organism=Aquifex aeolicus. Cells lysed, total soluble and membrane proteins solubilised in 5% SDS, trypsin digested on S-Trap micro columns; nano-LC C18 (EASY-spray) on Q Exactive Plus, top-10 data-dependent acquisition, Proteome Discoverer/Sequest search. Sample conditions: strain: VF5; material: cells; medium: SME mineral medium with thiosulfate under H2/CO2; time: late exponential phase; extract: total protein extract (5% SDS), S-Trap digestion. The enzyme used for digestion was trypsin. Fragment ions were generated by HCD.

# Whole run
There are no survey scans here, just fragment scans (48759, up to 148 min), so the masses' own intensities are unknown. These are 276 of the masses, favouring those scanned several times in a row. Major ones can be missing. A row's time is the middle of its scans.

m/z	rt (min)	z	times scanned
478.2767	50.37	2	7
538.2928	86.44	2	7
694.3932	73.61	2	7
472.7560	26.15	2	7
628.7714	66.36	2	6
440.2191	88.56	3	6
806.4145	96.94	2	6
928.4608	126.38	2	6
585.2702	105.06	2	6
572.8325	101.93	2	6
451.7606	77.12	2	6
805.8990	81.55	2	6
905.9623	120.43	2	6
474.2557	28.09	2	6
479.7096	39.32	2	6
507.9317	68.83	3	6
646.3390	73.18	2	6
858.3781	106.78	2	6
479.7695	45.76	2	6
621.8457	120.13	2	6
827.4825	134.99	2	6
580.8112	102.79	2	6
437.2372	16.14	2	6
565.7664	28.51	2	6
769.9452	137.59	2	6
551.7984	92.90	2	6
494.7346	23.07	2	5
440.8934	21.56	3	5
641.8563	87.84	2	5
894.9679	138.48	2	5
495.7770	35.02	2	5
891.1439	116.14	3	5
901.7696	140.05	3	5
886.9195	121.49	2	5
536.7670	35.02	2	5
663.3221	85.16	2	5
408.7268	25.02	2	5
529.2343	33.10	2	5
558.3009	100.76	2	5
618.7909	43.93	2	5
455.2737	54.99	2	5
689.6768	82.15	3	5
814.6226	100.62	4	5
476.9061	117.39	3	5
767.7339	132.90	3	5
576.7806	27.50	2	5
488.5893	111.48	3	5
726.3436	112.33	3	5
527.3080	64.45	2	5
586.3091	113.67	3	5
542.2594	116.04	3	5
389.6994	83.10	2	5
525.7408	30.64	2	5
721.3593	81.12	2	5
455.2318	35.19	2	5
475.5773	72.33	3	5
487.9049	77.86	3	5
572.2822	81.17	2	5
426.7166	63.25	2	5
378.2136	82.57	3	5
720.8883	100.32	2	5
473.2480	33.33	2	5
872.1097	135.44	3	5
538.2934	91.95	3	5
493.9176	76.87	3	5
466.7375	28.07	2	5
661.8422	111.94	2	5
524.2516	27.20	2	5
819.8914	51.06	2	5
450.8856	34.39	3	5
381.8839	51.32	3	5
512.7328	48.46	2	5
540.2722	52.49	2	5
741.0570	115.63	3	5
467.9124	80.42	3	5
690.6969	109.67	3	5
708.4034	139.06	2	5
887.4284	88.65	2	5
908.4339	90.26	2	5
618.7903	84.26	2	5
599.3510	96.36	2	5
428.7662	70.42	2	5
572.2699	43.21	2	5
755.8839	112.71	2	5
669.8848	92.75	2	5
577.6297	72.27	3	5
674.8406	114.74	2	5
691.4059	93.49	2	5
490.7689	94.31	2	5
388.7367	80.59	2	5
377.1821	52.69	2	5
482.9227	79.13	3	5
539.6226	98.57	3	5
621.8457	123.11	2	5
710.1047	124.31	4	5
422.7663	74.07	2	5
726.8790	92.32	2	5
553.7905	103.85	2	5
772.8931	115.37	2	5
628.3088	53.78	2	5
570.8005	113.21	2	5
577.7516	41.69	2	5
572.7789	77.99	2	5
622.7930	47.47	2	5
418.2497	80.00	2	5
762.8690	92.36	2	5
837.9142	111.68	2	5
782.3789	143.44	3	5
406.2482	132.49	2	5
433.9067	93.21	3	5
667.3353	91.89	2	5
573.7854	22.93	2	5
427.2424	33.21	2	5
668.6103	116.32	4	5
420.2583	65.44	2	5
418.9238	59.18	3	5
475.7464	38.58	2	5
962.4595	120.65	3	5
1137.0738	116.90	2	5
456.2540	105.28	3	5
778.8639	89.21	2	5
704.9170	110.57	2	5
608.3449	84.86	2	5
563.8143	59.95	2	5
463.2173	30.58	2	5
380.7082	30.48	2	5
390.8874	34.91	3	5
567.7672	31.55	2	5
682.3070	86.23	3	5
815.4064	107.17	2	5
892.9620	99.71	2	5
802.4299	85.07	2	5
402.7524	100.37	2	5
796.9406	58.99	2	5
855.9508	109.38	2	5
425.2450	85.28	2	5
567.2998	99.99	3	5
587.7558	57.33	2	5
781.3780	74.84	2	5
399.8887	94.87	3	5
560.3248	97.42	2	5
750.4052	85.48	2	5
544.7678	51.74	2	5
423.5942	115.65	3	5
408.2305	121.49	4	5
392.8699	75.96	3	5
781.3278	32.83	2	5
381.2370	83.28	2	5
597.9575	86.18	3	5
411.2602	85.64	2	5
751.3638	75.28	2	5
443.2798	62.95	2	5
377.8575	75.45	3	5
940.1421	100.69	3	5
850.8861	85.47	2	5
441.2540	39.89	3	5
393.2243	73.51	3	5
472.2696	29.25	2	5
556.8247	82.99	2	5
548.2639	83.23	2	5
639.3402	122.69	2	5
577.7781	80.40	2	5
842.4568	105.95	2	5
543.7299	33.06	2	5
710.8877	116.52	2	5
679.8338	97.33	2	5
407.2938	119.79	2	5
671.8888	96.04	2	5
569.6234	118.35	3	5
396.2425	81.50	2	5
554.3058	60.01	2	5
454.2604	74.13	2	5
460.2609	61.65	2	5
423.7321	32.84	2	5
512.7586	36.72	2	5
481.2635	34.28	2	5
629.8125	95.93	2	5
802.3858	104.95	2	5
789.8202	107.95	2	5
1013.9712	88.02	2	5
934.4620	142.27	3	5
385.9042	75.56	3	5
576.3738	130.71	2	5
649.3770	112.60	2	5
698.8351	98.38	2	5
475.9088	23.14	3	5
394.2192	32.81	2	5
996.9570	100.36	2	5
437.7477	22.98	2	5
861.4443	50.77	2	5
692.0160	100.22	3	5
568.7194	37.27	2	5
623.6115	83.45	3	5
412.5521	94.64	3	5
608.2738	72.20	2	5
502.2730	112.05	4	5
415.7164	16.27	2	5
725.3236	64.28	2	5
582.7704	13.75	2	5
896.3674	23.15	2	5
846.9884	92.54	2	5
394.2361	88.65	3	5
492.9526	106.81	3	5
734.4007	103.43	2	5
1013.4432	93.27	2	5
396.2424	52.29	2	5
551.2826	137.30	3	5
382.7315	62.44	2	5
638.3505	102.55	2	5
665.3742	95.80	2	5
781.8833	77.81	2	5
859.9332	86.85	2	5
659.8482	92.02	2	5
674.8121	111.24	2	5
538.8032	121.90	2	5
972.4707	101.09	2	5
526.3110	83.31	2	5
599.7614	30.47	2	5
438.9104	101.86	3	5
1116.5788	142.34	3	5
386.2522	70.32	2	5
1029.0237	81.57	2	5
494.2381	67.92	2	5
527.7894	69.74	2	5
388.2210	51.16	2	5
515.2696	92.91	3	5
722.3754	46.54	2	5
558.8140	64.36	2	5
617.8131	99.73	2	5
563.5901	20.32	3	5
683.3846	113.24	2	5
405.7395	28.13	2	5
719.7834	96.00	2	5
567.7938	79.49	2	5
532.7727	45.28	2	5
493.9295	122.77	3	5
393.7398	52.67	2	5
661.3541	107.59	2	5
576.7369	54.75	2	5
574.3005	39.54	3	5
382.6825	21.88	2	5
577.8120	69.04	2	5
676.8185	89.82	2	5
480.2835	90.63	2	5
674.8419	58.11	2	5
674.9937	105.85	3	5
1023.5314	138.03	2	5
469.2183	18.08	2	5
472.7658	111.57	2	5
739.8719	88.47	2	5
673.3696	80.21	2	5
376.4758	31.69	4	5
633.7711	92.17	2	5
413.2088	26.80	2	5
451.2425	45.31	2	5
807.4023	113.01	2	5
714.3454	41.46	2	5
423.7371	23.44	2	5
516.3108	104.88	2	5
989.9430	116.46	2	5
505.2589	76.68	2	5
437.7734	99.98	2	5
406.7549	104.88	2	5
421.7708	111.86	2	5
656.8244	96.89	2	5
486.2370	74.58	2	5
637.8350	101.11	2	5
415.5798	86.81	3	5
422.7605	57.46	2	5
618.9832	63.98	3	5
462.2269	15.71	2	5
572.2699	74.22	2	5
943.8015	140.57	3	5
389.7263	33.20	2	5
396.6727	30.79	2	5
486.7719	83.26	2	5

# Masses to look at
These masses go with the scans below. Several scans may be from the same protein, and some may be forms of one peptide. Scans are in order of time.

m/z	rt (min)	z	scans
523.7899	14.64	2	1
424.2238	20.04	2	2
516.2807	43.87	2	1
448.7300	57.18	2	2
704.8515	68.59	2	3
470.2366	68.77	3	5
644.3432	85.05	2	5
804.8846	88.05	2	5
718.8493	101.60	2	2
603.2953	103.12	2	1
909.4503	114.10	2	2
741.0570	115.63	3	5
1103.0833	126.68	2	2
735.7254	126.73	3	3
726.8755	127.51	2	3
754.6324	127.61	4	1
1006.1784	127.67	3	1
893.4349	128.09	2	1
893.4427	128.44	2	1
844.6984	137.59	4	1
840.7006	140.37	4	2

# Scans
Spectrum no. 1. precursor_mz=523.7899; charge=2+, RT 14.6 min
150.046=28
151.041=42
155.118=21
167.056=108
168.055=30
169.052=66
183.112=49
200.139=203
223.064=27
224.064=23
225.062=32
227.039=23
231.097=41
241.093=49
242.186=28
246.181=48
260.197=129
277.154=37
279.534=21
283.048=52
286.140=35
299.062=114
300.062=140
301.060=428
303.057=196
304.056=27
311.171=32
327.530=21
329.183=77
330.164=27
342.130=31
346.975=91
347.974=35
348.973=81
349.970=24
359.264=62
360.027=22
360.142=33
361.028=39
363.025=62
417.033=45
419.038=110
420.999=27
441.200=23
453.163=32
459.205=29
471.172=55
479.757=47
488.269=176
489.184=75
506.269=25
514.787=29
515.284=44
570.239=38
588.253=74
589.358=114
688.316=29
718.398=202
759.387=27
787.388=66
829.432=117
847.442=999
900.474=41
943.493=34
Peptide call: AKEETEVLK (prob. 0.99)
Protein: Uncharacterized protein aq_1259 (aq_1259, O67300)
Assignments:
m/z 260.197: y2 +LK
m/z 359.264: y3 +V
m/z 589.358: y5 +TE
m/z 718.398: y6 +E
m/z 847.442: y7 +E
m/z 488.269: y8^2 +K
m/z 200.139: b2 +AK
m/z 329.183: b3 +E
m/z 688.316: b6 +ETE
m/z 787.388: b7 +V
m/z 900.474: b8 +L
m/z 242.186: y2-18
m/z 829.432: y7-18
m/z 479.757: y8-17^2
m/z 183.112: b2-17
m/z 311.171: b3-18
m/z 441.200: b4-17
m/z 759.387: a7
m/z 514.787: precursor-18^2
m/z 515.284: precursor-17^2
m/z 231.097: int(ET)
m/z 330.164: int(TEV)
m/z 342.130: int(EET-18)
m/z 360.142: int(EET)
m/z 489.184: int(EETE)

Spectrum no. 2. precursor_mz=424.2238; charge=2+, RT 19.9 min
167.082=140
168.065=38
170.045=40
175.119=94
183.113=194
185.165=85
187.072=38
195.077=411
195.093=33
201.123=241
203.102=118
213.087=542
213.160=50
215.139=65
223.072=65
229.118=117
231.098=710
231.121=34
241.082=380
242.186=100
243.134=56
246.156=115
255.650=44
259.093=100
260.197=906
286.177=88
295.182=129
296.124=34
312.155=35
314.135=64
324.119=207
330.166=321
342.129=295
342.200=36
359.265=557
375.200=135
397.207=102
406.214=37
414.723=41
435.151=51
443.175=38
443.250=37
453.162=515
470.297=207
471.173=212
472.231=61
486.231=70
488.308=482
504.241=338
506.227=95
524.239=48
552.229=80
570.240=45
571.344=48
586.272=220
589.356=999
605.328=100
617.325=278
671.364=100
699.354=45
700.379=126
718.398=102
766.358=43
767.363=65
Compared with scan 1, this peptide measures about 199.13 Da lighter. Recurring here: scan 1's y2, y3, y5 and y6.
Peptide call: EETEVLK (prob. 0.99)
Protein: Uncharacterized protein aq_1259 (aq_1259, O67300)
Assignments:
m/z 260.197: y2 +LK
m/z 359.265: y3 +V
m/z 488.308: y4 +E
m/z 589.356: y5 +T
m/z 295.182: y5^2
m/z 718.398: y6 +E
m/z 259.093: b2 +EE
m/z 242.186: y2-18
m/z 470.297: y4-18
m/z 571.344: y5-18
m/z 286.177: y5-18^2
m/z 241.082: b2-18
m/z 342.129: b3-18
m/z 471.173: b4-18
m/z 570.240: b5-18
m/z 231.098: a2
m/z 185.165: int(VL-28)
m/z 213.160: int(VL)
m/z 312.155: int(TEV-18)
m/z 330.166: int(TEV)
m/z 443.250: int(TEVL)
Probably mixed in: EVIEEAR, 2+, precursor 423.22. Ions: y1 175.119, b2 229.118, y2 246.156, b3 342.200, y3 375.200, y4 504.241, y5 617.325

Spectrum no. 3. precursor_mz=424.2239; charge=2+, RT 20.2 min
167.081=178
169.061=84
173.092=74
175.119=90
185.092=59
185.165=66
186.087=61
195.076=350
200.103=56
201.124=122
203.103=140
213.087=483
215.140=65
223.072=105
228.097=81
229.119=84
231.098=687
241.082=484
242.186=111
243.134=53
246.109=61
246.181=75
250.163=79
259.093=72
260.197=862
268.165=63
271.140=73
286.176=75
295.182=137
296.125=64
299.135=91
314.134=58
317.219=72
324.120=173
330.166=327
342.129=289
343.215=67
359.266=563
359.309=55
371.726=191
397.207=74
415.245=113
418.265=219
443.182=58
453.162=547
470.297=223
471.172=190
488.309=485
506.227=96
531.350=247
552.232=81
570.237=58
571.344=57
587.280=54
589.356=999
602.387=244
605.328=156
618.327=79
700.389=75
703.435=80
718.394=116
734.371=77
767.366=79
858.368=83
Same precursor as scan 2 and at about the same time. The peaks in common include scan 2's b2, y2, y3, y4, y5, y5^2 and y6.
Peptide call: EETEVLK (prob. 0.99)
Protein: Uncharacterized protein aq_1259 (aq_1259, O67300)
Assignments:
m/z 260.197: y2 +LK
m/z 359.266: y3 +V
m/z 488.309: y4 +E
m/z 589.356: y5 +T
m/z 295.182: y5^2
m/z 718.394: y6 +E
m/z 259.093: b2 +EE
m/z 242.186: y2-18
m/z 470.297: y4-18
m/z 571.344: y5-18
m/z 286.176: y5-18^2
m/z 700.389: y6-18
m/z 241.082: b2-18
m/z 342.129: b3-18
m/z 471.172: b4-18
m/z 570.237: b5-18
m/z 231.098: a2
m/z 201.124: int(EV-28)
m/z 229.119: int(EV)
m/z 330.166: int(TEV)

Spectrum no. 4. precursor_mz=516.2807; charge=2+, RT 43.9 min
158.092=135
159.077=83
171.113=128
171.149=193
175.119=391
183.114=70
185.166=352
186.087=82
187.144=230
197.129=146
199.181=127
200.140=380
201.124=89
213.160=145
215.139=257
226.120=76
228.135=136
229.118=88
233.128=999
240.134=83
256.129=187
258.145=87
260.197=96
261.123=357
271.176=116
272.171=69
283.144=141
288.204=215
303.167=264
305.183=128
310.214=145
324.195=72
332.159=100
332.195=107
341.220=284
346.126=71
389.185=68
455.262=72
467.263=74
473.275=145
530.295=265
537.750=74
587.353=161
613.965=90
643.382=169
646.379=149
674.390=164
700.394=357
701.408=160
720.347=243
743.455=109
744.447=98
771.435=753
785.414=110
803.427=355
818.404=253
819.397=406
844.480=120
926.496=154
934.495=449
Peptide call: PYAGLGPAASK (prob. 0.99)
Protein: Uncharacterized protein aq_1259 (aq_1259, O67300)
Assignments:
m/z 305.183: y3 +ASK
m/z 473.275: y5 +PA
m/z 530.295: y6 +G
m/z 643.382: y7 +L
m/z 700.394: y8 +G
m/z 771.435: y9 +A
m/z 934.495: y10 +Y
m/z 261.123: b2 +PY
m/z 332.159: b3 +A
m/z 389.185: b4 +G
m/z 455.262: y5-18
m/z 228.135: y5-18^2
m/z 233.128: a2
m/z 226.120: int(GPA)
m/z 240.134: int(PAA)

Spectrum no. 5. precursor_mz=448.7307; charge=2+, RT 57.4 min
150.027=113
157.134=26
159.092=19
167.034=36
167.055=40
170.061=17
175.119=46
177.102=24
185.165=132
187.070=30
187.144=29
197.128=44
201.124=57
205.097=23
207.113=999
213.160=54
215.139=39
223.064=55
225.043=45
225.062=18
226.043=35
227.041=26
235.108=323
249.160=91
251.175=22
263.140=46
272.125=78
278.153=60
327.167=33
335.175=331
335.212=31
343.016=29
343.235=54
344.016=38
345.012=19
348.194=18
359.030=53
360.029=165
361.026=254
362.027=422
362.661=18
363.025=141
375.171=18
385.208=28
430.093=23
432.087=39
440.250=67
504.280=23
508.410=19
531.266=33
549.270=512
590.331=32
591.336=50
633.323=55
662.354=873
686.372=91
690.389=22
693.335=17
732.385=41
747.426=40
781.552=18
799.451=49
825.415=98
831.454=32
Peptide call: AYIVN(+0.98)GMK (prob. 0.95)
Protein: Uncharacterized protein aq_1259 (aq_1259, O67300)
Assignments:
m/z 278.153: y2 +MK
m/z 335.175: y3 +G
m/z 549.270: y5 +VN(+0.98)
m/z 662.354: y6 +I
m/z 825.415: y7 +Y
m/z 235.108: b2 +AY
m/z 348.194: b3 +I
m/z 207.113: a2
m/z 185.165: int(IV-28)
m/z 213.160: int(IV)
m/z 272.125: int(VN(+0.98)G)
m/z 385.208: int(IVN(+0.98)G)

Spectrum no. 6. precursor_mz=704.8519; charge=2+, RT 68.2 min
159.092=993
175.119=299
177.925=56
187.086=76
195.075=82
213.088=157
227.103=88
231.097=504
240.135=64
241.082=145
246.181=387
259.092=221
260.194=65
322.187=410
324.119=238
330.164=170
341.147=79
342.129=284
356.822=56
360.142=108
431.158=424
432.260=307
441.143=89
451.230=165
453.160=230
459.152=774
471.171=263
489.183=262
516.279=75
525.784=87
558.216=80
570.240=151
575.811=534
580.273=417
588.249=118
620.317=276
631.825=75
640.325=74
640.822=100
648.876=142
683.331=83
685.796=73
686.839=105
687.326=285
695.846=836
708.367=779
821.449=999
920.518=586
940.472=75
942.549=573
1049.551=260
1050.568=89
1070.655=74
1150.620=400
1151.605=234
Against scan 3, this peptide measures about 561.26 Da heavier. Recurring here: scan 3's b2. Moved by the same mass, divided by the ion's charge: scan 3's y2 to 821.449 (y6 here), y3 to 920.518 (y7 here), y4 to 1049.551 (y8 here), y5 to 1150.620 (y9 here), y5^2 to 575.811 (y9^2 here).
Peptide call: EETEVLKEEFR (prob. 0.99)
Protein: Uncharacterized protein aq_1259 (aq_1259, O67300)
Assignments:
m/z 175.119: y1 +R
m/z 322.187: y2 +F
m/z 451.230: y3 +E
m/z 580.273: y4 +E
m/z 708.367: y5 +K
m/z 821.449: y6 +L
m/z 920.518: y7 +V
m/z 1049.551: y8 +E
m/z 1150.620: y9 +T
m/z 575.811: y9^2
m/z 640.325: y10^2 +E
m/z 259.092: b2 +EE
m/z 360.142: b3 +T
m/z 489.183: b4 +E
m/z 588.249: b5 +V
m/z 516.279: y8-18^2
m/z 631.825: y10-17^2
m/z 241.082: b2-18
m/z 342.129: b3-18
m/z 471.171: b4-18
m/z 570.240: b5-18
m/z 683.331: b6-18
m/z 940.472: b8-18
m/z 231.097: a2
m/z 695.846: precursor-18^2
m/z 330.164: int(TEV)
m/z 640.822: y10^2 iso1

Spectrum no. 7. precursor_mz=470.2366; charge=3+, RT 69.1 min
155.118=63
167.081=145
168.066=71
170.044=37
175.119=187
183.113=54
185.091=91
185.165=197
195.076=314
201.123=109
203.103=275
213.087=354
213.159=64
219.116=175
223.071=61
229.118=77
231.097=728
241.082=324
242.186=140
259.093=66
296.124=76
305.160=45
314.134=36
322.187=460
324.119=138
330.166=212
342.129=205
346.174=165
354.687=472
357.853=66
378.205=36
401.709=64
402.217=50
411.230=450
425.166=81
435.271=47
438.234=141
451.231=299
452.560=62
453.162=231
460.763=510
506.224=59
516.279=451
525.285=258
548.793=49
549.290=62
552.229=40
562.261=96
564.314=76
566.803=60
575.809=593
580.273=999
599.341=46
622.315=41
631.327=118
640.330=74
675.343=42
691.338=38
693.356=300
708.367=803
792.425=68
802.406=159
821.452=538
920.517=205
Same neutral mass as scan 6, at another charge. Recurring here: scan 6's y2, y3, y4, y5, y6, y7, y9^2 and y10^2.
Peptide call: EETEVLKEEFR (prob. 0.99)
Protein: Uncharacterized protein aq_1259 (aq_1259, O67300)
Assignments:
m/z 175.119: y1 +R
m/z 322.187: y2 +F
m/z 451.231: y3 +E
m/z 580.273: y4 +E
m/z 708.367: y5 +K
m/z 354.687: y5^2
m/z 821.452: y6 +L
m/z 411.230: y6^2
m/z 920.517: y7 +V
m/z 460.763: y7^2
m/z 525.285: y8^2 +E
m/z 575.809: y9^2 +T
m/z 640.330: y10^2 +E
m/z 259.093: b2 +EE
m/z 305.160: y2-17
m/z 562.261: y4-18
m/z 691.338: y5-17
m/z 346.174: y5-17^2
m/z 516.279: y8-18^2
m/z 566.803: y9-18^2
m/z 631.327: y10-18^2
m/z 241.082: b2-18
m/z 342.129: b3-18
m/z 231.097: a2
m/z 185.165: int(VL-28)
m/z 201.123: int(EV-28)
m/z 213.159: int(VL)
m/z 229.118: int(EV)
m/z 242.186: int(LK)
m/z 330.166: int(TEV)

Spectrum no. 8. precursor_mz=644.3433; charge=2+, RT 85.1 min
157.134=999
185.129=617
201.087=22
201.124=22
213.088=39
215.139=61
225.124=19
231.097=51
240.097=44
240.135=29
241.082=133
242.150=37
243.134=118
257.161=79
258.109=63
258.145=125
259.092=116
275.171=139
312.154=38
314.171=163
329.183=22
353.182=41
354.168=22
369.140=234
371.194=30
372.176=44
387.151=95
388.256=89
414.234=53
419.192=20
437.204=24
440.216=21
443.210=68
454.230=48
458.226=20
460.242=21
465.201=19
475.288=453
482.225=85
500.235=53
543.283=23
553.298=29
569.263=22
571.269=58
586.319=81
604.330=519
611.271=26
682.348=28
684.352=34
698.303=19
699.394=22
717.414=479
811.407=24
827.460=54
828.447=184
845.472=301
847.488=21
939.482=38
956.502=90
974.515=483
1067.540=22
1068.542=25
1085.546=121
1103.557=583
Peptide call: ALEEQIESLQK (prob. 0.99)
Protein: Uncharacterized protein aq_1259 (aq_1259, O67300)
Assignments:
m/z 275.171: y2 +QK
m/z 388.256: y3 +L
m/z 475.288: y4 +S
m/z 604.330: y5 +E
m/z 717.414: y6 +I
m/z 845.472: y7 +Q
m/z 974.515: y8 +E
m/z 1103.557: y9 +E
m/z 185.129: b2 +AL
m/z 314.171: b3 +E
m/z 443.210: b4 +E
m/z 571.269: b5 +Q
m/z 684.352: b6 +I
m/z 257.161: y2-18
m/z 258.145: y2-17
m/z 586.319: y5-18
m/z 827.460: y7-18
m/z 828.447: y7-17
m/z 414.234: y7-18^2
m/z 956.502: y8-18
m/z 1085.546: y9-18
m/z 543.283: y9-18^2
m/z 157.134: a2
m/z 201.124: int(SL)
m/z 215.139: int(LE-28)
m/z 225.124: int(LE-18)
m/z 231.097: int(EE-28)
m/z 240.097: int(EQ-18)
m/z 241.082: int(EE-18)
m/z 242.150: int(QI)
m/z 243.134: int(LE)
m/z 258.109: int(EQ)
m/z 259.092: int(EE)
m/z 329.183: int(SLQ)
m/z 353.182: int(EQI-18)
m/z 354.168: int(LEE-18)
m/z 369.140: int(EEQ-18)
m/z 371.194: int(EQI)
m/z 372.176: int(LEE)
m/z 387.151: int(EEQ)
m/z 458.226: int(QIES)
m/z 500.235: int(LEEQ)

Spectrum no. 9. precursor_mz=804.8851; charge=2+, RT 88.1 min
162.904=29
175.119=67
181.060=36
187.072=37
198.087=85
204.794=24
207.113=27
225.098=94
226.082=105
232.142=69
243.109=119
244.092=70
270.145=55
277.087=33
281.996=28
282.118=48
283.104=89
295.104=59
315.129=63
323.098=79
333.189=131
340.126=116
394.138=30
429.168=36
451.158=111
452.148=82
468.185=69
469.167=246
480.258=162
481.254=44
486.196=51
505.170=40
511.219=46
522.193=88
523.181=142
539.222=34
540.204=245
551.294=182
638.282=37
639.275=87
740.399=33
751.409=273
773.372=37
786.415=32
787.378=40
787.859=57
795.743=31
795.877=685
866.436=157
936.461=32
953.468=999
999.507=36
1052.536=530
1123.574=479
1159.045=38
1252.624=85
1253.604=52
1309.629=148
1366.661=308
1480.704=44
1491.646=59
Peptide call: QNGGEAVSDSLAFTGR (prob. 0.99)
Protein: Uncharacterized protein aq_1259 (aq_1259, O67300)
Assignments:
m/z 175.119: y1 +R
m/z 232.142: y2 +G
m/z 333.189: y3 +T
m/z 480.258: y4 +F
m/z 551.294: y5 +A
m/z 751.409: y7 +SL
m/z 866.436: y8 +D
m/z 953.468: y9 +S
m/z 1052.536: y10 +V
m/z 1123.574: y11 +A
m/z 1252.624: y12 +E
m/z 1309.629: y13 +G
m/z 1366.661: y14 +G
m/z 1480.704: y15 +N
m/z 243.109: b2 +QN
m/z 486.196: b5 +GGE
m/z 225.098: b2-18
m/z 226.082: b2-17
m/z 282.118: b3-18
m/z 283.104: b3-17
m/z 340.126: b4-17
m/z 468.185: b5-18
m/z 469.167: b5-17
m/z 539.222: b6-18
m/z 540.204: b6-17
m/z 639.275: b7-17
m/z 795.877: precursor-18^2
m/z 187.072: int(GE)
m/z 244.092: int(GGE)
m/z 315.129: int(GGEA)

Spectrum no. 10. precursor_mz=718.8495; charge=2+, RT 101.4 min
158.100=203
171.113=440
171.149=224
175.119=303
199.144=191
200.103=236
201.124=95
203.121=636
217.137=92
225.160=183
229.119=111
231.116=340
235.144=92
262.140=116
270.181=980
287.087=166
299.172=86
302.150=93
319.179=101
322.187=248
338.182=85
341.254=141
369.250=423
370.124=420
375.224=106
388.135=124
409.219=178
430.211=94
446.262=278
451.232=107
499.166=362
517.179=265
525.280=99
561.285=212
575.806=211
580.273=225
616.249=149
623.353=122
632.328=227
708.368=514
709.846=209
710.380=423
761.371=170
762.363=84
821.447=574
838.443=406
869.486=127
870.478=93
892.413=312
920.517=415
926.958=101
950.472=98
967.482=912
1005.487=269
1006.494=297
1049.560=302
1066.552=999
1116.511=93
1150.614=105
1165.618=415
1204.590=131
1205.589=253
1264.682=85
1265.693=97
Compared with scan 6, this peptide measures about 28.00 Da heavier. Recurring here: that scan's y3, y4, y5, y6, y7, y8, y9 and y9^2. Moved by the same mass: scan 6's b2 to 287.087, b3 to 388.135, b4 to 517.179, b5 to 616.249.
Peptide call: (+27.99)-EETEVLKEEFR (prob. 0.85)
Protein: Uncharacterized protein aq_1259 (aq_1259, O67300)
Assignments:
m/z 175.119: y1 +R
m/z 322.187: y2 +F
m/z 451.232: y3 +E
m/z 580.273: y4 +E
m/z 708.368: y5 +K
m/z 821.447: y6 +L
m/z 920.517: y7 +V
m/z 1049.560: y8 +E
m/z 525.280: y8^2
m/z 1150.614: y9 +T
m/z 575.806: y9^2
m/z 287.087: b2 +(+27.99)-EE
m/z 388.135: b3 +T
m/z 517.179: b4 +E
m/z 616.249: b5 +V
m/z 370.124: b3-18
m/z 499.166: b4-18
m/z 709.846: precursor-18^2
m/z 341.254: int(VLK)

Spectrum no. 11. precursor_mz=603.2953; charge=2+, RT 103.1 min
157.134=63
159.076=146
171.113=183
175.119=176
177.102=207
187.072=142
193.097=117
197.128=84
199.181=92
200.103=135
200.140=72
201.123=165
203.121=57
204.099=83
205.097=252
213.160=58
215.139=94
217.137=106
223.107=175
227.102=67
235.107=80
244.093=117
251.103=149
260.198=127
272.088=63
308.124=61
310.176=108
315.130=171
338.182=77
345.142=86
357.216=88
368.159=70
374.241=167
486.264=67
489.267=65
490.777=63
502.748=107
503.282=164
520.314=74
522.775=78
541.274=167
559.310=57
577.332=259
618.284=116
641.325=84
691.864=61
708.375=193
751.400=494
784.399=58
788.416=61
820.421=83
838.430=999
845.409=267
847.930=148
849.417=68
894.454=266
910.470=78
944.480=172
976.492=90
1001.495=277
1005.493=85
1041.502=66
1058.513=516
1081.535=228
Peptide call: FGYSFTENLK (prob. 0.99)
Protein: Uncharacterized protein aq_1259 (aq_1259, O67300)
Assignments:
m/z 260.198: y2 +LK
m/z 374.241: y3 +N
m/z 503.282: y4 +E
m/z 751.400: y6 +FT
m/z 838.430: y7 +S
m/z 1001.495: y8 +Y
m/z 1058.513: y9 +G
m/z 205.097: b2 +FG
m/z 368.159: b3 +Y
m/z 357.216: y3-17
m/z 820.421: y7-18
m/z 1041.502: y9-17
m/z 177.102: a2
m/z 308.124: int(GYS)
m/z 345.142: int(TEN)

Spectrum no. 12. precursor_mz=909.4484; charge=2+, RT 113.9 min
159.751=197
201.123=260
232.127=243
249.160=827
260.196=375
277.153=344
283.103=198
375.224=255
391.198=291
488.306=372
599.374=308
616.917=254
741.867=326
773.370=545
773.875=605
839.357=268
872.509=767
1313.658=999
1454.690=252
Peptide call: YINNPDNDPSSIIDLK (prob. 0.90)
Protein: Uncharacterized protein aq_1259 (aq_1259, O67300)
Assignments:
m/z 260.196: y2 +LK
m/z 375.224: y3 +D
m/z 488.306: y4 +I
m/z 872.509: y8
m/z 1313.658: y12
m/z 277.153: b2 +YI
m/z 391.198: b3 +N
m/z 249.160: a2
m/z 201.123: int(SI)

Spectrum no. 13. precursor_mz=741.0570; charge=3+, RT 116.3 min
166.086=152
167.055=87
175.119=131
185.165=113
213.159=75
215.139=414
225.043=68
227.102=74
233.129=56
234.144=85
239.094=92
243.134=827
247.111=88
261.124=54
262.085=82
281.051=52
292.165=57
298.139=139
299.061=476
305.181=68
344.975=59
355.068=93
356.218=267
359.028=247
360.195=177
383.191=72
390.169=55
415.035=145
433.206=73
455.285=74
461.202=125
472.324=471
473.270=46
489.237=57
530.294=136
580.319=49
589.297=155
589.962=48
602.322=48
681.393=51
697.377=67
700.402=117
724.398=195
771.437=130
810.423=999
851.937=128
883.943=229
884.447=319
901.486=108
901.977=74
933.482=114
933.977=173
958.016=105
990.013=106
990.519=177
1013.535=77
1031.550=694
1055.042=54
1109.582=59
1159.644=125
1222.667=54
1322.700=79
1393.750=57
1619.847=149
Compared with scan 4, the neutral mass is about 1189.60 Da heavier. Shared peaks include that scan's y3, y5, y6, y8 and y9.
Peptide call: LEIVM(+15.99)PEAYKPYAGLGPAASK (prob. 0.99)
Protein: Uncharacterized protein aq_1259 (aq_1259, O67300)
Assignments:
m/z 234.144: y2 +SK
m/z 305.181: y3 +A
m/z 473.270: y5 +PA
m/z 530.294: y6 +G
m/z 700.402: y8 +GL
m/z 771.437: y9 +A
m/z 1031.550: y11 +PY
m/z 1159.644: y12 +K
m/z 580.319: y12^2
m/z 1322.700: y13 +Y
m/z 1393.750: y14 +A
m/z 697.377: y14^2
m/z 1619.847: y16 +PE
m/z 810.423: y16^2
m/z 883.943: y17^2 +M(+15.99)
m/z 933.482: y18^2 +V
m/z 990.013: y19^2 +I
m/z 243.134: b2 +LE
m/z 356.218: b3 +I
m/z 455.285: b4 +V
m/z 602.322: b5 +M(+15.99)
m/z 1013.535: y11-18
m/z 851.937: y17-64^2
m/z 958.016: y19-64^2
m/z 215.139: a2
m/z 185.165: int(IV-28)
m/z 213.159: int(IV)
m/z 227.102: int(PE)
m/z 233.129: int(PY-28)
m/z 247.111: int(VM(+15.99))
m/z 261.124: int(PY)
m/z 292.165: int(YK)
m/z 298.139: int(PEA)
m/z 360.195: int(IVM(+15.99))
m/z 461.202: int(PEAY)
m/z 489.237: int(EIVM(+15.99))
m/z 589.297: int(PEAYK)
m/z 884.447: y17^2 iso1
m/z 933.977: y18^2 iso1
m/z 990.519: y19^2 iso1

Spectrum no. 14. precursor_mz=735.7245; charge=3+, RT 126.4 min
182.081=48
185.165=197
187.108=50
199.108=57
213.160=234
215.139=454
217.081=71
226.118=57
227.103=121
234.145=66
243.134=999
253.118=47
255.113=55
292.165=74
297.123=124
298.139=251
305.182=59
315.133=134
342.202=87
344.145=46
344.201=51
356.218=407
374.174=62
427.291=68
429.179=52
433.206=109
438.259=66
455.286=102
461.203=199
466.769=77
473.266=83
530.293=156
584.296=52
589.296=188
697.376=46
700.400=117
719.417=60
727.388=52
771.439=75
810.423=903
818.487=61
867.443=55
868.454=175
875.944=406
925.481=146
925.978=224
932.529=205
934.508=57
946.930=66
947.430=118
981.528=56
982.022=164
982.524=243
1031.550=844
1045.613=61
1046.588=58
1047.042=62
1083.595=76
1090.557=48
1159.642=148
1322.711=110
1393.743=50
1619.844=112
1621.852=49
Against scan 13, this peptide measures about 16.00 Da lighter. Recurring here: scan 13's y9, y11, y12, y13, y14, y14^2, y16 and y16^2. Moved by the same mass, divided by the ion's charge: scan 13's y17^2 to 875.944, y18^2 to 925.481, y19^2 to 982.022.
Peptide call: LEIVMPEAYKPYAGLGPAASK (prob. 0.99)
Protein: Uncharacterized protein aq_1259 (aq_1259, O67300)
Assignments:
m/z 234.145: y2 +SK
m/z 305.182: y3 +A
m/z 473.266: y5 +PA
m/z 530.293: y6 +G
m/z 700.400: y8 +GL
m/z 771.439: y9 +A
m/z 934.508: y10 +Y
m/z 1031.550: y11 +P
m/z 1159.642: y12 +K
m/z 1322.711: y13 +Y
m/z 1393.743: y14 +A
m/z 697.376: y14^2
m/z 1619.844: y16 +PE
m/z 810.423: y16^2
m/z 875.944: y17^2 +M
m/z 925.481: y18^2 +V
m/z 982.022: y19^2 +I
m/z 243.134: b2 +LE
m/z 356.218: b3 +I
m/z 455.286: b4 +V
m/z 215.139: a2
m/z 427.291: a4
m/z 185.165: int(IV-28)
m/z 199.108: int(PE-28)
m/z 213.160: int(IV)
m/z 226.118: int(GPA)
m/z 227.103: int(PE)
m/z 292.165: int(YK)
m/z 298.139: int(PEA)
m/z 342.202: int(EIV)
m/z 344.201: int(IVM)
m/z 429.179: int(MPEA)
m/z 461.203: int(PEAY)
m/z 589.296: int(PEAYK)
m/z 925.978: y18^2 iso1
m/z 982.524: y19^2 iso1

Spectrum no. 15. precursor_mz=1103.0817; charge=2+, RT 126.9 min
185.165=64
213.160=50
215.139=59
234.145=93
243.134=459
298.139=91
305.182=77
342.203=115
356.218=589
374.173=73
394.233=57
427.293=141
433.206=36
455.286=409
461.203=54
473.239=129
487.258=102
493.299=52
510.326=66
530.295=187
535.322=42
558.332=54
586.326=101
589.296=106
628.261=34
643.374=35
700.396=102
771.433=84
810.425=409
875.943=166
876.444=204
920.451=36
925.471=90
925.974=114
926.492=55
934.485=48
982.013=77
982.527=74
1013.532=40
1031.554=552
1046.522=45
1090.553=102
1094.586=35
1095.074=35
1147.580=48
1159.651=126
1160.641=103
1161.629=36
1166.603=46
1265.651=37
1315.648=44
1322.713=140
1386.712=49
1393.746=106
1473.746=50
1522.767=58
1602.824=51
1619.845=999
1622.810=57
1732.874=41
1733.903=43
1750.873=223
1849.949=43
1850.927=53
The same neutral mass as scan 14, in a different charge state and at about the same time. Recurring here: that scan's y12, y13, y14, y16, y16^2, y17^2, y18^2 and y19^2.
Peptide call: LEIVMPEAYKPYAGLGPAASK (prob. 0.99)
Protein: Uncharacterized protein aq_1259 (aq_1259, O67300)
Assignments:
m/z 234.145: y2 +SK
m/z 305.182: y3 +A
m/z 530.295: y6 +GPA
m/z 643.374: y7 +L
m/z 700.396: y8 +G
m/z 771.433: y9 +A
m/z 934.485: y10 +Y
m/z 1031.554: y11 +P
m/z 1159.651: y12 +K
m/z 1322.713: y13 +Y
m/z 1393.746: y14 +A
m/z 1522.767: y15 +E
m/z 1619.845: y16 +P
m/z 810.425: y16^2
m/z 1750.873: y17 +M
m/z 875.943: y17^2
m/z 1849.949: y18 +V
m/z 925.471: y18^2
m/z 982.013: y19^2 +I
m/z 243.134: b2 +LE
m/z 356.218: b3 +I
m/z 455.286: b4 +V
m/z 586.326: b5 +M
m/z 1046.522: b9
m/z 1732.874: b16
m/z 1013.532: y11-18
m/z 1602.824: y16-17
m/z 215.139: a2
m/z 427.293: a4
m/z 558.332: a5
m/z 1094.586: precursor-17^2
m/z 185.165: int(IV-28)
m/z 213.160: int(IV)
m/z 298.139: int(PEA)
m/z 342.203: int(EIV)
m/z 461.203: int(PEAY)
m/z 473.239: int(EIVM)
m/z 589.296: int(PEAYK)
m/z 876.444: y17^2 iso1
m/z 925.974: y18^2 iso1

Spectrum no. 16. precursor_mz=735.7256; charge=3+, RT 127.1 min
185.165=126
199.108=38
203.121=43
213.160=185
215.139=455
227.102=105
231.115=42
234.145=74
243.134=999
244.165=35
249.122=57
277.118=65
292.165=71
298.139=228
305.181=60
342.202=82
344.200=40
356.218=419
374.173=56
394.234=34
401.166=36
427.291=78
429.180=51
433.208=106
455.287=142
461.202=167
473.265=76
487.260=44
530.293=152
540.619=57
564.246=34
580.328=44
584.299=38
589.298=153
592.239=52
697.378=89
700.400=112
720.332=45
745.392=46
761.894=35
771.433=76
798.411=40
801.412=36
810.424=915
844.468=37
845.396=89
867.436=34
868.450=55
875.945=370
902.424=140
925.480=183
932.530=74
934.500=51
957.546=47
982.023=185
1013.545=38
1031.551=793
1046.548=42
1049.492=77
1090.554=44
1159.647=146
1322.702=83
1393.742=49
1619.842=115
Same precursor as scan 14. The peaks in common include that scan's y13, y14, y14^2, y16, y16^2, y17^2, y18^2 and y19^2.
Peptide call: LEIVMPEAYKPYAGLGPAASK (prob. 0.99)
Protein: Uncharacterized protein aq_1259 (aq_1259, O67300)
Assignments:
m/z 234.145: y2 +SK
m/z 305.181: y3 +A
m/z 530.293: y6 +GPA
m/z 700.400: y8 +GL
m/z 771.433: y9 +A
m/z 934.500: y10 +Y
m/z 1031.551: y11 +P
m/z 1159.647: y12 +K
m/z 580.328: y12^2
m/z 1322.702: y13 +Y
m/z 1393.742: y14 +A
m/z 697.378: y14^2
m/z 761.894: y15^2 +E
m/z 1619.842: y16 +P
m/z 810.424: y16^2
m/z 875.945: y17^2 +M
m/z 925.480: y18^2 +V
m/z 982.023: y19^2 +I
m/z 1046.548: y20^2 +E
m/z 243.134: b2 +LE
m/z 356.218: b3 +I
m/z 455.287: b4 +V
m/z 1013.545: y11-18
m/z 801.412: y16-18^2
m/z 867.436: y17-17^2
m/z 215.139: a2
m/z 427.291: a4
m/z 185.165: int(IV-28)
m/z 199.108: int(PE-28)
m/z 203.121: int(VM-28)
m/z 213.160: int(IV)
m/z 227.102: int(PE)
m/z 231.115: int(VM)
m/z 292.165: int(YK)
m/z 298.139: int(PEA)
m/z 342.202: int(EIV)
m/z 344.200: int(IVM)
m/z 429.180: int(MPEA)
m/z 461.202: int(PEAY)
m/z 589.298: int(PEAYK)

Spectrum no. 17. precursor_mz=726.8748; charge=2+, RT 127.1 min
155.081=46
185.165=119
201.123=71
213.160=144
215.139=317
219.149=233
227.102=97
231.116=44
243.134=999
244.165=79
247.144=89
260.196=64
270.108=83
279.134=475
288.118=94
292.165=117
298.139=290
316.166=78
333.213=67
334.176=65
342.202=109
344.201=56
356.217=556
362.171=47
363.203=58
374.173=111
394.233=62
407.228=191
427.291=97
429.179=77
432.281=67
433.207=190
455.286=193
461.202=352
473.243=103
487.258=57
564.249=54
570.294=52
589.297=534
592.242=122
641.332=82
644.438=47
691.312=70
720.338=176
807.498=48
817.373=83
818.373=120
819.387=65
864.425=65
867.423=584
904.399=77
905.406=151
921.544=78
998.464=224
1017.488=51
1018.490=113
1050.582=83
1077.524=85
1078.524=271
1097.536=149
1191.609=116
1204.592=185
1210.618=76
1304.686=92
Compared with scan 15, the neutral mass is about 752.41 Da lighter. The peaks in common include that scan's b2, b3 and b4. Shifted by that mass: scan 15's y11 to 279.134 (y2 here), y12 to 407.228 (y3 here), y13 to 570.294 (y4 here), y14 to 641.332 (y5 here), y16 to 867.423 (y7 here).
Peptide call: LEIVMPEAYKPY (prob. 0.99)
Protein: Uncharacterized protein aq_1259 (aq_1259, O67300)
Assignments:
m/z 279.134: y2 +PY
m/z 407.228: y3 +K
m/z 570.294: y4 +Y
m/z 641.332: y5 +A
m/z 867.423: y7 +PE
m/z 998.464: y8 +M
m/z 1097.536: y9 +V
m/z 1210.618: y10 +I
m/z 243.134: b2 +LE
m/z 356.217: b3 +I
m/z 455.286: b4 +V
m/z 215.139: a2
m/z 427.291: a4
m/z 298.139: int(PEA)
m/z 342.202: int(EIV)
m/z 344.201: int(IVM)
m/z 363.203: int(AYK)
m/z 429.179: int(MPEA)
m/z 461.202: int(PEAY)
m/z 473.243: int(EIVM)
m/z 589.297: int(PEAYK)

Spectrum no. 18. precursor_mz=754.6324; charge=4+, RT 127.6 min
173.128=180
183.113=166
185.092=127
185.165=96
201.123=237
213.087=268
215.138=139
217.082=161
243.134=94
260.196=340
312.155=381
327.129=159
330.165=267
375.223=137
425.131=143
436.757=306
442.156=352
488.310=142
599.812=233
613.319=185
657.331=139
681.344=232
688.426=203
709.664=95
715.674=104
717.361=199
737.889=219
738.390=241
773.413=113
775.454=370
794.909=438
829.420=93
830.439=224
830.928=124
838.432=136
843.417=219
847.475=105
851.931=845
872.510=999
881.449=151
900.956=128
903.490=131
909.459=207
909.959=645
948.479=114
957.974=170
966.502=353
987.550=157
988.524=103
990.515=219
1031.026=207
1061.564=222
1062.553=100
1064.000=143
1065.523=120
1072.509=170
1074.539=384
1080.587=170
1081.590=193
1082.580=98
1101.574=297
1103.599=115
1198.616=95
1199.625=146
Against scan 12, the neutral mass is about 1197.62 Da heavier. Shared peaks include that scan's y2, y3, y4 and y8.
Peptide call: KGVSIGGYGELHYINNPDNDPSSIIDLK (prob. 0.99)
Protein: Uncharacterized protein aq_1259 (aq_1259, O67300)
Assignments:
m/z 260.196: y2 +LK
m/z 375.223: y3 +D
m/z 488.310: y4 +I
m/z 688.426: y6 +SI
m/z 775.454: y7 +S
m/z 872.510: y8 +P
m/z 436.757: y8^2
m/z 987.550: y9 +D
m/z 1101.574: y10 +N
m/z 657.331: y12^2 +PD
m/z 909.459: y16^2
m/z 948.479: b10
m/z 1061.564: b11 +L
m/z 1198.616: b12 +H
m/z 599.812: b12^2
m/z 681.344: b13^2 +Y
m/z 737.889: b14^2 +I
m/z 794.909: b15^2 +N
m/z 851.931: b16^2 +N
m/z 957.974: b18^2 +PD
m/z 1072.509: b20^2 +ND
m/z 843.417: b24^3
m/z 1064.000: b20-17^2
m/z 185.092: int(PS)
m/z 213.087: int(PD)
m/z 215.138: int(EL-28)
m/z 243.134: int(EL)
m/z 327.129: int(NPD)
m/z 442.156: int(PDND)
m/z 613.319: int(PSSIID)
m/z 738.390: b14^2 iso1
Probably mixed in: ISELGTDYTTVHLLGGPEMVK, 3+, precursor 754.06. Ions: b2 201.123, b3 330.165, y7 717.361, y8 830.439, y10 1080.587

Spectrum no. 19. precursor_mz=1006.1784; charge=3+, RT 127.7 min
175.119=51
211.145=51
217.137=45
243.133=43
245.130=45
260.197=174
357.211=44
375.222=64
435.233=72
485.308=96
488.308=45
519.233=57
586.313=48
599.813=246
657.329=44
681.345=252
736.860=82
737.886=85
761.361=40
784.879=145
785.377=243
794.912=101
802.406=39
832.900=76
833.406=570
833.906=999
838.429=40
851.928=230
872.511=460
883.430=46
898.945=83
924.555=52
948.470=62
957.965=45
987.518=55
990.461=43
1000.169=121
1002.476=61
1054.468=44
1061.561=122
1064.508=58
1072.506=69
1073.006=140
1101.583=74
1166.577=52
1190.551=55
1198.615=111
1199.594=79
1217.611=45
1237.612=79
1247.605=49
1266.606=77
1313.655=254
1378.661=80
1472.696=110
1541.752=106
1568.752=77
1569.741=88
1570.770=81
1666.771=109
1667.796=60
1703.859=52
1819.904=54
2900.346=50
Peptide call: KGVSIGGYGELHYINNPDNDPSSIIDLK isolated at M+1 (prob. 0.99)
Protein: Uncharacterized protein aq_1259 (aq_1259, O67300)
Assignments:
m/z 260.197: y2 +LK
m/z 375.222: y3 +D
m/z 488.308: y4 +I
m/z 872.511: y8
m/z 987.518: y9 +D
m/z 1101.583: y10 +N
m/z 1313.655: y12 +PD
m/z 657.329: y12^2
m/z 1541.752: y14 +NN
m/z 1237.612: y22^2
m/z 485.308: b5
m/z 948.470: b10
m/z 1061.561: b11 +L
m/z 1198.615: b12 +H
m/z 599.813: b12^2
m/z 681.345: b13^2 +Y
m/z 737.886: b14^2 +I
m/z 794.912: b15^2 +N
m/z 851.928: b16^2 +N
m/z 957.965: b18^2 +PD
m/z 1072.506: b20^2 +ND
m/z 1378.661: b26^2
m/z 357.211: y3-18
m/z 1199.594: y11-17
m/z 802.406: b9-17
m/z 1570.770: b15-18
m/z 1000.169: precursor-17^3
m/z 243.133: int(EL)
m/z 1073.006: b20^2 iso1

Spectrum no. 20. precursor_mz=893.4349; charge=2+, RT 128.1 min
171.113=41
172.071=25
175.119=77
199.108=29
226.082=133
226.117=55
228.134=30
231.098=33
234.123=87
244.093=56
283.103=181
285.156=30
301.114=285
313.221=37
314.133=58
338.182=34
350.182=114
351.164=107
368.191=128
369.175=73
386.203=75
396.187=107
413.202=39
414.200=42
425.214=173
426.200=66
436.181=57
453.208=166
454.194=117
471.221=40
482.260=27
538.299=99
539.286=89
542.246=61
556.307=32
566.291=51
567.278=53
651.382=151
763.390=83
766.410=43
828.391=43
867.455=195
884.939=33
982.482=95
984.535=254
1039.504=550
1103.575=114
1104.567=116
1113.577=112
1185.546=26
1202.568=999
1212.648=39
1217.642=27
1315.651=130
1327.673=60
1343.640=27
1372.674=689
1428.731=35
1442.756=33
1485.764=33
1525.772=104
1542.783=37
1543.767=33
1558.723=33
Peptide call: ENGIGIYGDTDLISYR (prob. 0.99)
Protein: Uncharacterized protein aq_1259 (aq_1259, O67300)
Assignments:
m/z 175.119: y1 +R
m/z 338.182: y2 +Y
m/z 425.214: y3 +S
m/z 538.299: y4 +I
m/z 651.382: y5 +L
m/z 766.410: y6 +D
m/z 867.455: y7 +T
m/z 982.482: y8 +D
m/z 1039.504: y9 +G
m/z 1202.568: y10 +Y
m/z 1315.651: y11 +I
m/z 1372.674: y12 +G
m/z 1485.764: y13 +I
m/z 1542.783: y14 +G
m/z 244.093: b2 +EN
m/z 301.114: b3 +G
m/z 414.200: b4 +I
m/z 471.221: b5 +G
m/z 1185.546: y10-17
m/z 226.082: b2-18
m/z 283.103: b3-18
m/z 396.187: b4-18
m/z 453.208: b5-18
m/z 454.194: b5-17
m/z 566.291: b6-18
m/z 567.278: b6-17
m/z 1343.640: b13-18
m/z 386.203: a4
m/z 171.113: int(GI)
m/z 172.071: int(NG)
m/z 228.134: int(GIG)
m/z 285.156: int(NGI)

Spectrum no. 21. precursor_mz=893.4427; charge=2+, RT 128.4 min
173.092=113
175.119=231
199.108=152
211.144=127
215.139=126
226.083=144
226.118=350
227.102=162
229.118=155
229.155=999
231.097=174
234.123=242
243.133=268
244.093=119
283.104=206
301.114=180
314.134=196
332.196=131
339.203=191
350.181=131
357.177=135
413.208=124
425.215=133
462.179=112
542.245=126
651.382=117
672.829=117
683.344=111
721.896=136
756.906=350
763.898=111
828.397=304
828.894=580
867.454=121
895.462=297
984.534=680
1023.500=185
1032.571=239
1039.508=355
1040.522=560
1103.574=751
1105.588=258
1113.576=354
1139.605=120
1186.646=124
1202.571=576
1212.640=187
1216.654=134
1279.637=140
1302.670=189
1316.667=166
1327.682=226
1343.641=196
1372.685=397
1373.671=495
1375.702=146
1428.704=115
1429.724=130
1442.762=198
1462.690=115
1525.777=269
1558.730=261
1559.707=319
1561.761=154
Same precursor as scan 20 and at about the same time. Shared peaks include that scan's b3, y1, y3, y5, y7, y9, y10 and y12.
Peptide call: ENGIGIYGDTDLISYR (prob. 0.90)
Protein: Uncharacterized protein aq_1259 (aq_1259, O67300)
Assignments:
m/z 175.119: y1 +R
m/z 425.215: y3 +SY
m/z 651.382: y5 +LI
m/z 867.454: y7 +TD
m/z 1039.508: y9 +GD
m/z 1202.571: y10 +Y
m/z 1372.685: y12 +GI
m/z 244.093: b2 +EN
m/z 301.114: b3 +G
m/z 226.083: b2-18
m/z 283.104: b3-18
m/z 1343.641: b13-18

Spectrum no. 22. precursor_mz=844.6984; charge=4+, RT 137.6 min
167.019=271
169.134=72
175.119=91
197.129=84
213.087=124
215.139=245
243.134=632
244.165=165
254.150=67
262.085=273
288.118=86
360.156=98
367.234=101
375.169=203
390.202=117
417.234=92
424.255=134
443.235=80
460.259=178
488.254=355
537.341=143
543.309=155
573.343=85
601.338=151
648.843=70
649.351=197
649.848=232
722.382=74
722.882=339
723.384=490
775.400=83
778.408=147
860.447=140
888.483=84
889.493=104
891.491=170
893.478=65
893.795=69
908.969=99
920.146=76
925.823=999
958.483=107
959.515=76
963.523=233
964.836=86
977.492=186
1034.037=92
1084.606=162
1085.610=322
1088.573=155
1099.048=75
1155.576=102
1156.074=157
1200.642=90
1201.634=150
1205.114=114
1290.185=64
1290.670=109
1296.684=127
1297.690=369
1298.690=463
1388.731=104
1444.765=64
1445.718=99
Peptide call: GGM(+15.99)LLIPVGIVNELHEPPTFPTVDRPYLER (prob. 0.90)
Protein: Uncharacterized protein aq_1259 (aq_1259, O67300)
Assignments:
m/z 175.119: y1 +R
m/z 417.234: y6^2
m/z 908.969: y15^2
m/z 977.492: y16^2 +H
m/z 1034.037: y17^2 +L
m/z 1155.576: y19^2 +NE
m/z 1205.114: y20^2 +V
m/z 860.447: y22^3 +GI
m/z 925.823: y24^3 +PV
m/z 1444.765: y25^2 +I
m/z 963.523: y25^3
m/z 262.085: b3 +GGM(+15.99)
m/z 375.169: b4 +L
m/z 488.254: b5 +L
m/z 601.338: b6 +I
m/z 893.478: b17^2
m/z 424.255: b5-64
m/z 537.341: b6-64
m/z 460.259: a5
m/z 573.343: a6
m/z 254.150: int(PVG)
m/z 367.234: int(IPVG)
m/z 1156.074: y19^2 iso1
Probably mixed in: LEFPDPVISMAIEPK, 2+, precursor 843.44. Ions: b2 243.134, y2 244.165, b3 390.202, y7 775.400, y8 888.483, y10 1084.606, y12 1296.684

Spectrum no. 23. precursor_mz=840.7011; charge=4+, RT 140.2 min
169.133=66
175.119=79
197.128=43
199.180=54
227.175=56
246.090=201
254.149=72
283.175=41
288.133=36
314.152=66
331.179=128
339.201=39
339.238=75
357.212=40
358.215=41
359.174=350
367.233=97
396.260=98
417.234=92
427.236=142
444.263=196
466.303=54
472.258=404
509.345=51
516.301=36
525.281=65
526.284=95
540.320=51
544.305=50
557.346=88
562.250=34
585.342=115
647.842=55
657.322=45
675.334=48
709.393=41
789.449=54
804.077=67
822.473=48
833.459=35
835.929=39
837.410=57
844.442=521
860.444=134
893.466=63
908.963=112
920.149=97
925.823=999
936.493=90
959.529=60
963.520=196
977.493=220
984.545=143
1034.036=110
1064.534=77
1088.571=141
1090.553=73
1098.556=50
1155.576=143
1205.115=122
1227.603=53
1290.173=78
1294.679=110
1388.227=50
Against scan 22, this peptide measures about 15.99 Da lighter. The peaks in common include scan 22's y15^2, y16^2, y17^2, y19^2, y20^2, y22^3, y24^3 and y25^3. Shifted by that mass: scan 22's b3 to 246.090, b4 to 359.174, b5 to 472.258, b6 to 585.342.
Peptide call: GGMLLIPVGIVNELHEPPTFPTVDRPYLER (prob. 0.99)
Protein: Uncharacterized protein aq_1259 (aq_1259, O67300)
Assignments:
m/z 175.119: y1 +R
m/z 833.459: y6
m/z 417.234: y6^2
m/z 844.442: y14^2
m/z 908.963: y15^2 +E
m/z 977.493: y16^2 +H
m/z 1034.036: y17^2 +L
m/z 1098.556: y18^2 +E
m/z 1155.576: y19^2 +N
m/z 1205.115: y20^2 +V
m/z 1290.173: y22^2 +GI
m/z 860.444: y22^3
m/z 893.466: y23^3 +V
m/z 1388.227: y24^2 +P
m/z 925.823: y24^3
m/z 963.520: y25^3 +I
m/z 246.090: b3 +GGM
m/z 359.174: b4 +L
m/z 472.258: b5 +L
m/z 585.342: b6 +I
m/z 835.929: y14-17^2
m/z 331.179: a4
m/z 444.263: a5
m/z 557.346: a6
m/z 169.133: int(PV-28)
m/z 197.128: int(PV)
m/z 199.180: int(LL-28)
m/z 227.175: int(LL)
m/z 254.149: int(PVG)
m/z 358.215: int(MLL)
m/z 367.233: int(IPVG)
m/z 466.303: int(PVGIV)

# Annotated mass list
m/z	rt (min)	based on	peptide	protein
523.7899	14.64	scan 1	AKEETEVLK	aq_1259
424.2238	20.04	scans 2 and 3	EETEVLK	aq_1259
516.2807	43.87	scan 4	PYAGLGPAASK	aq_1259
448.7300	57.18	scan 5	AYIVN(+0.98)GMK	aq_1259
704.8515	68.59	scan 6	EETEVLKEEFR	aq_1259
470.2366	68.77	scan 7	EETEVLKEEFR	aq_1259
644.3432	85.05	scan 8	ALEEQIESLQK	aq_1259
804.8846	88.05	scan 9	QNGGEAVSDSLAFTGR	aq_1259
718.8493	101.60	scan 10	(+27.99)-EETEVLKEEFR	aq_1259
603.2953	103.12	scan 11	FGYSFTENLK	aq_1259
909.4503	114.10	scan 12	YINNPDNDPSSIIDLK	aq_1259
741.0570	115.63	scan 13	LEIVM(+15.99)PEAYKPYAGLGPAASK	aq_1259
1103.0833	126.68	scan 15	LEIVMPEAYKPYAGLGPAASK	aq_1259
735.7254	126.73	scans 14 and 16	LEIVMPEAYKPYAGLGPAASK	aq_1259
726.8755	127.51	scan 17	LEIVMPEAYKPY	aq_1259
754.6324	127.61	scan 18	KGVSIGGYGELHYINNPDNDPSSIIDLK	aq_1259
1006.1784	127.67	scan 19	KGVSIGGYGELHYINNPDNDPSSIIDLK isolated at M+1	aq_1259
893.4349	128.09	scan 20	ENGIGIYGDTDLISYR	aq_1259
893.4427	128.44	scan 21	ENGIGIYGDTDLISYR	aq_1259
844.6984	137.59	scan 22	GGM(+15.99)LLIPVGIVNELHEPPTFPTVDRPYLER	aq_1259
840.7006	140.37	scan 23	GGMLLIPVGIVNELHEPPTFPTVDRPYLER	aq_1259

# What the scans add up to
- Scans 1, 2, 3, 4, 5, 6, 7, 8, 9, 10, 11, 12, 13, 14, 15, 16, 17, 18, 19, 20, 21, 22 and 23: 14 peptides of Uncharacterized protein aq_1259 (aq_1259, O67300). These scans cover residues 27-37, 45-57, 61-81, 87-114, 120-129, 169-198, 207-230 and 247-262 of its 436 residues.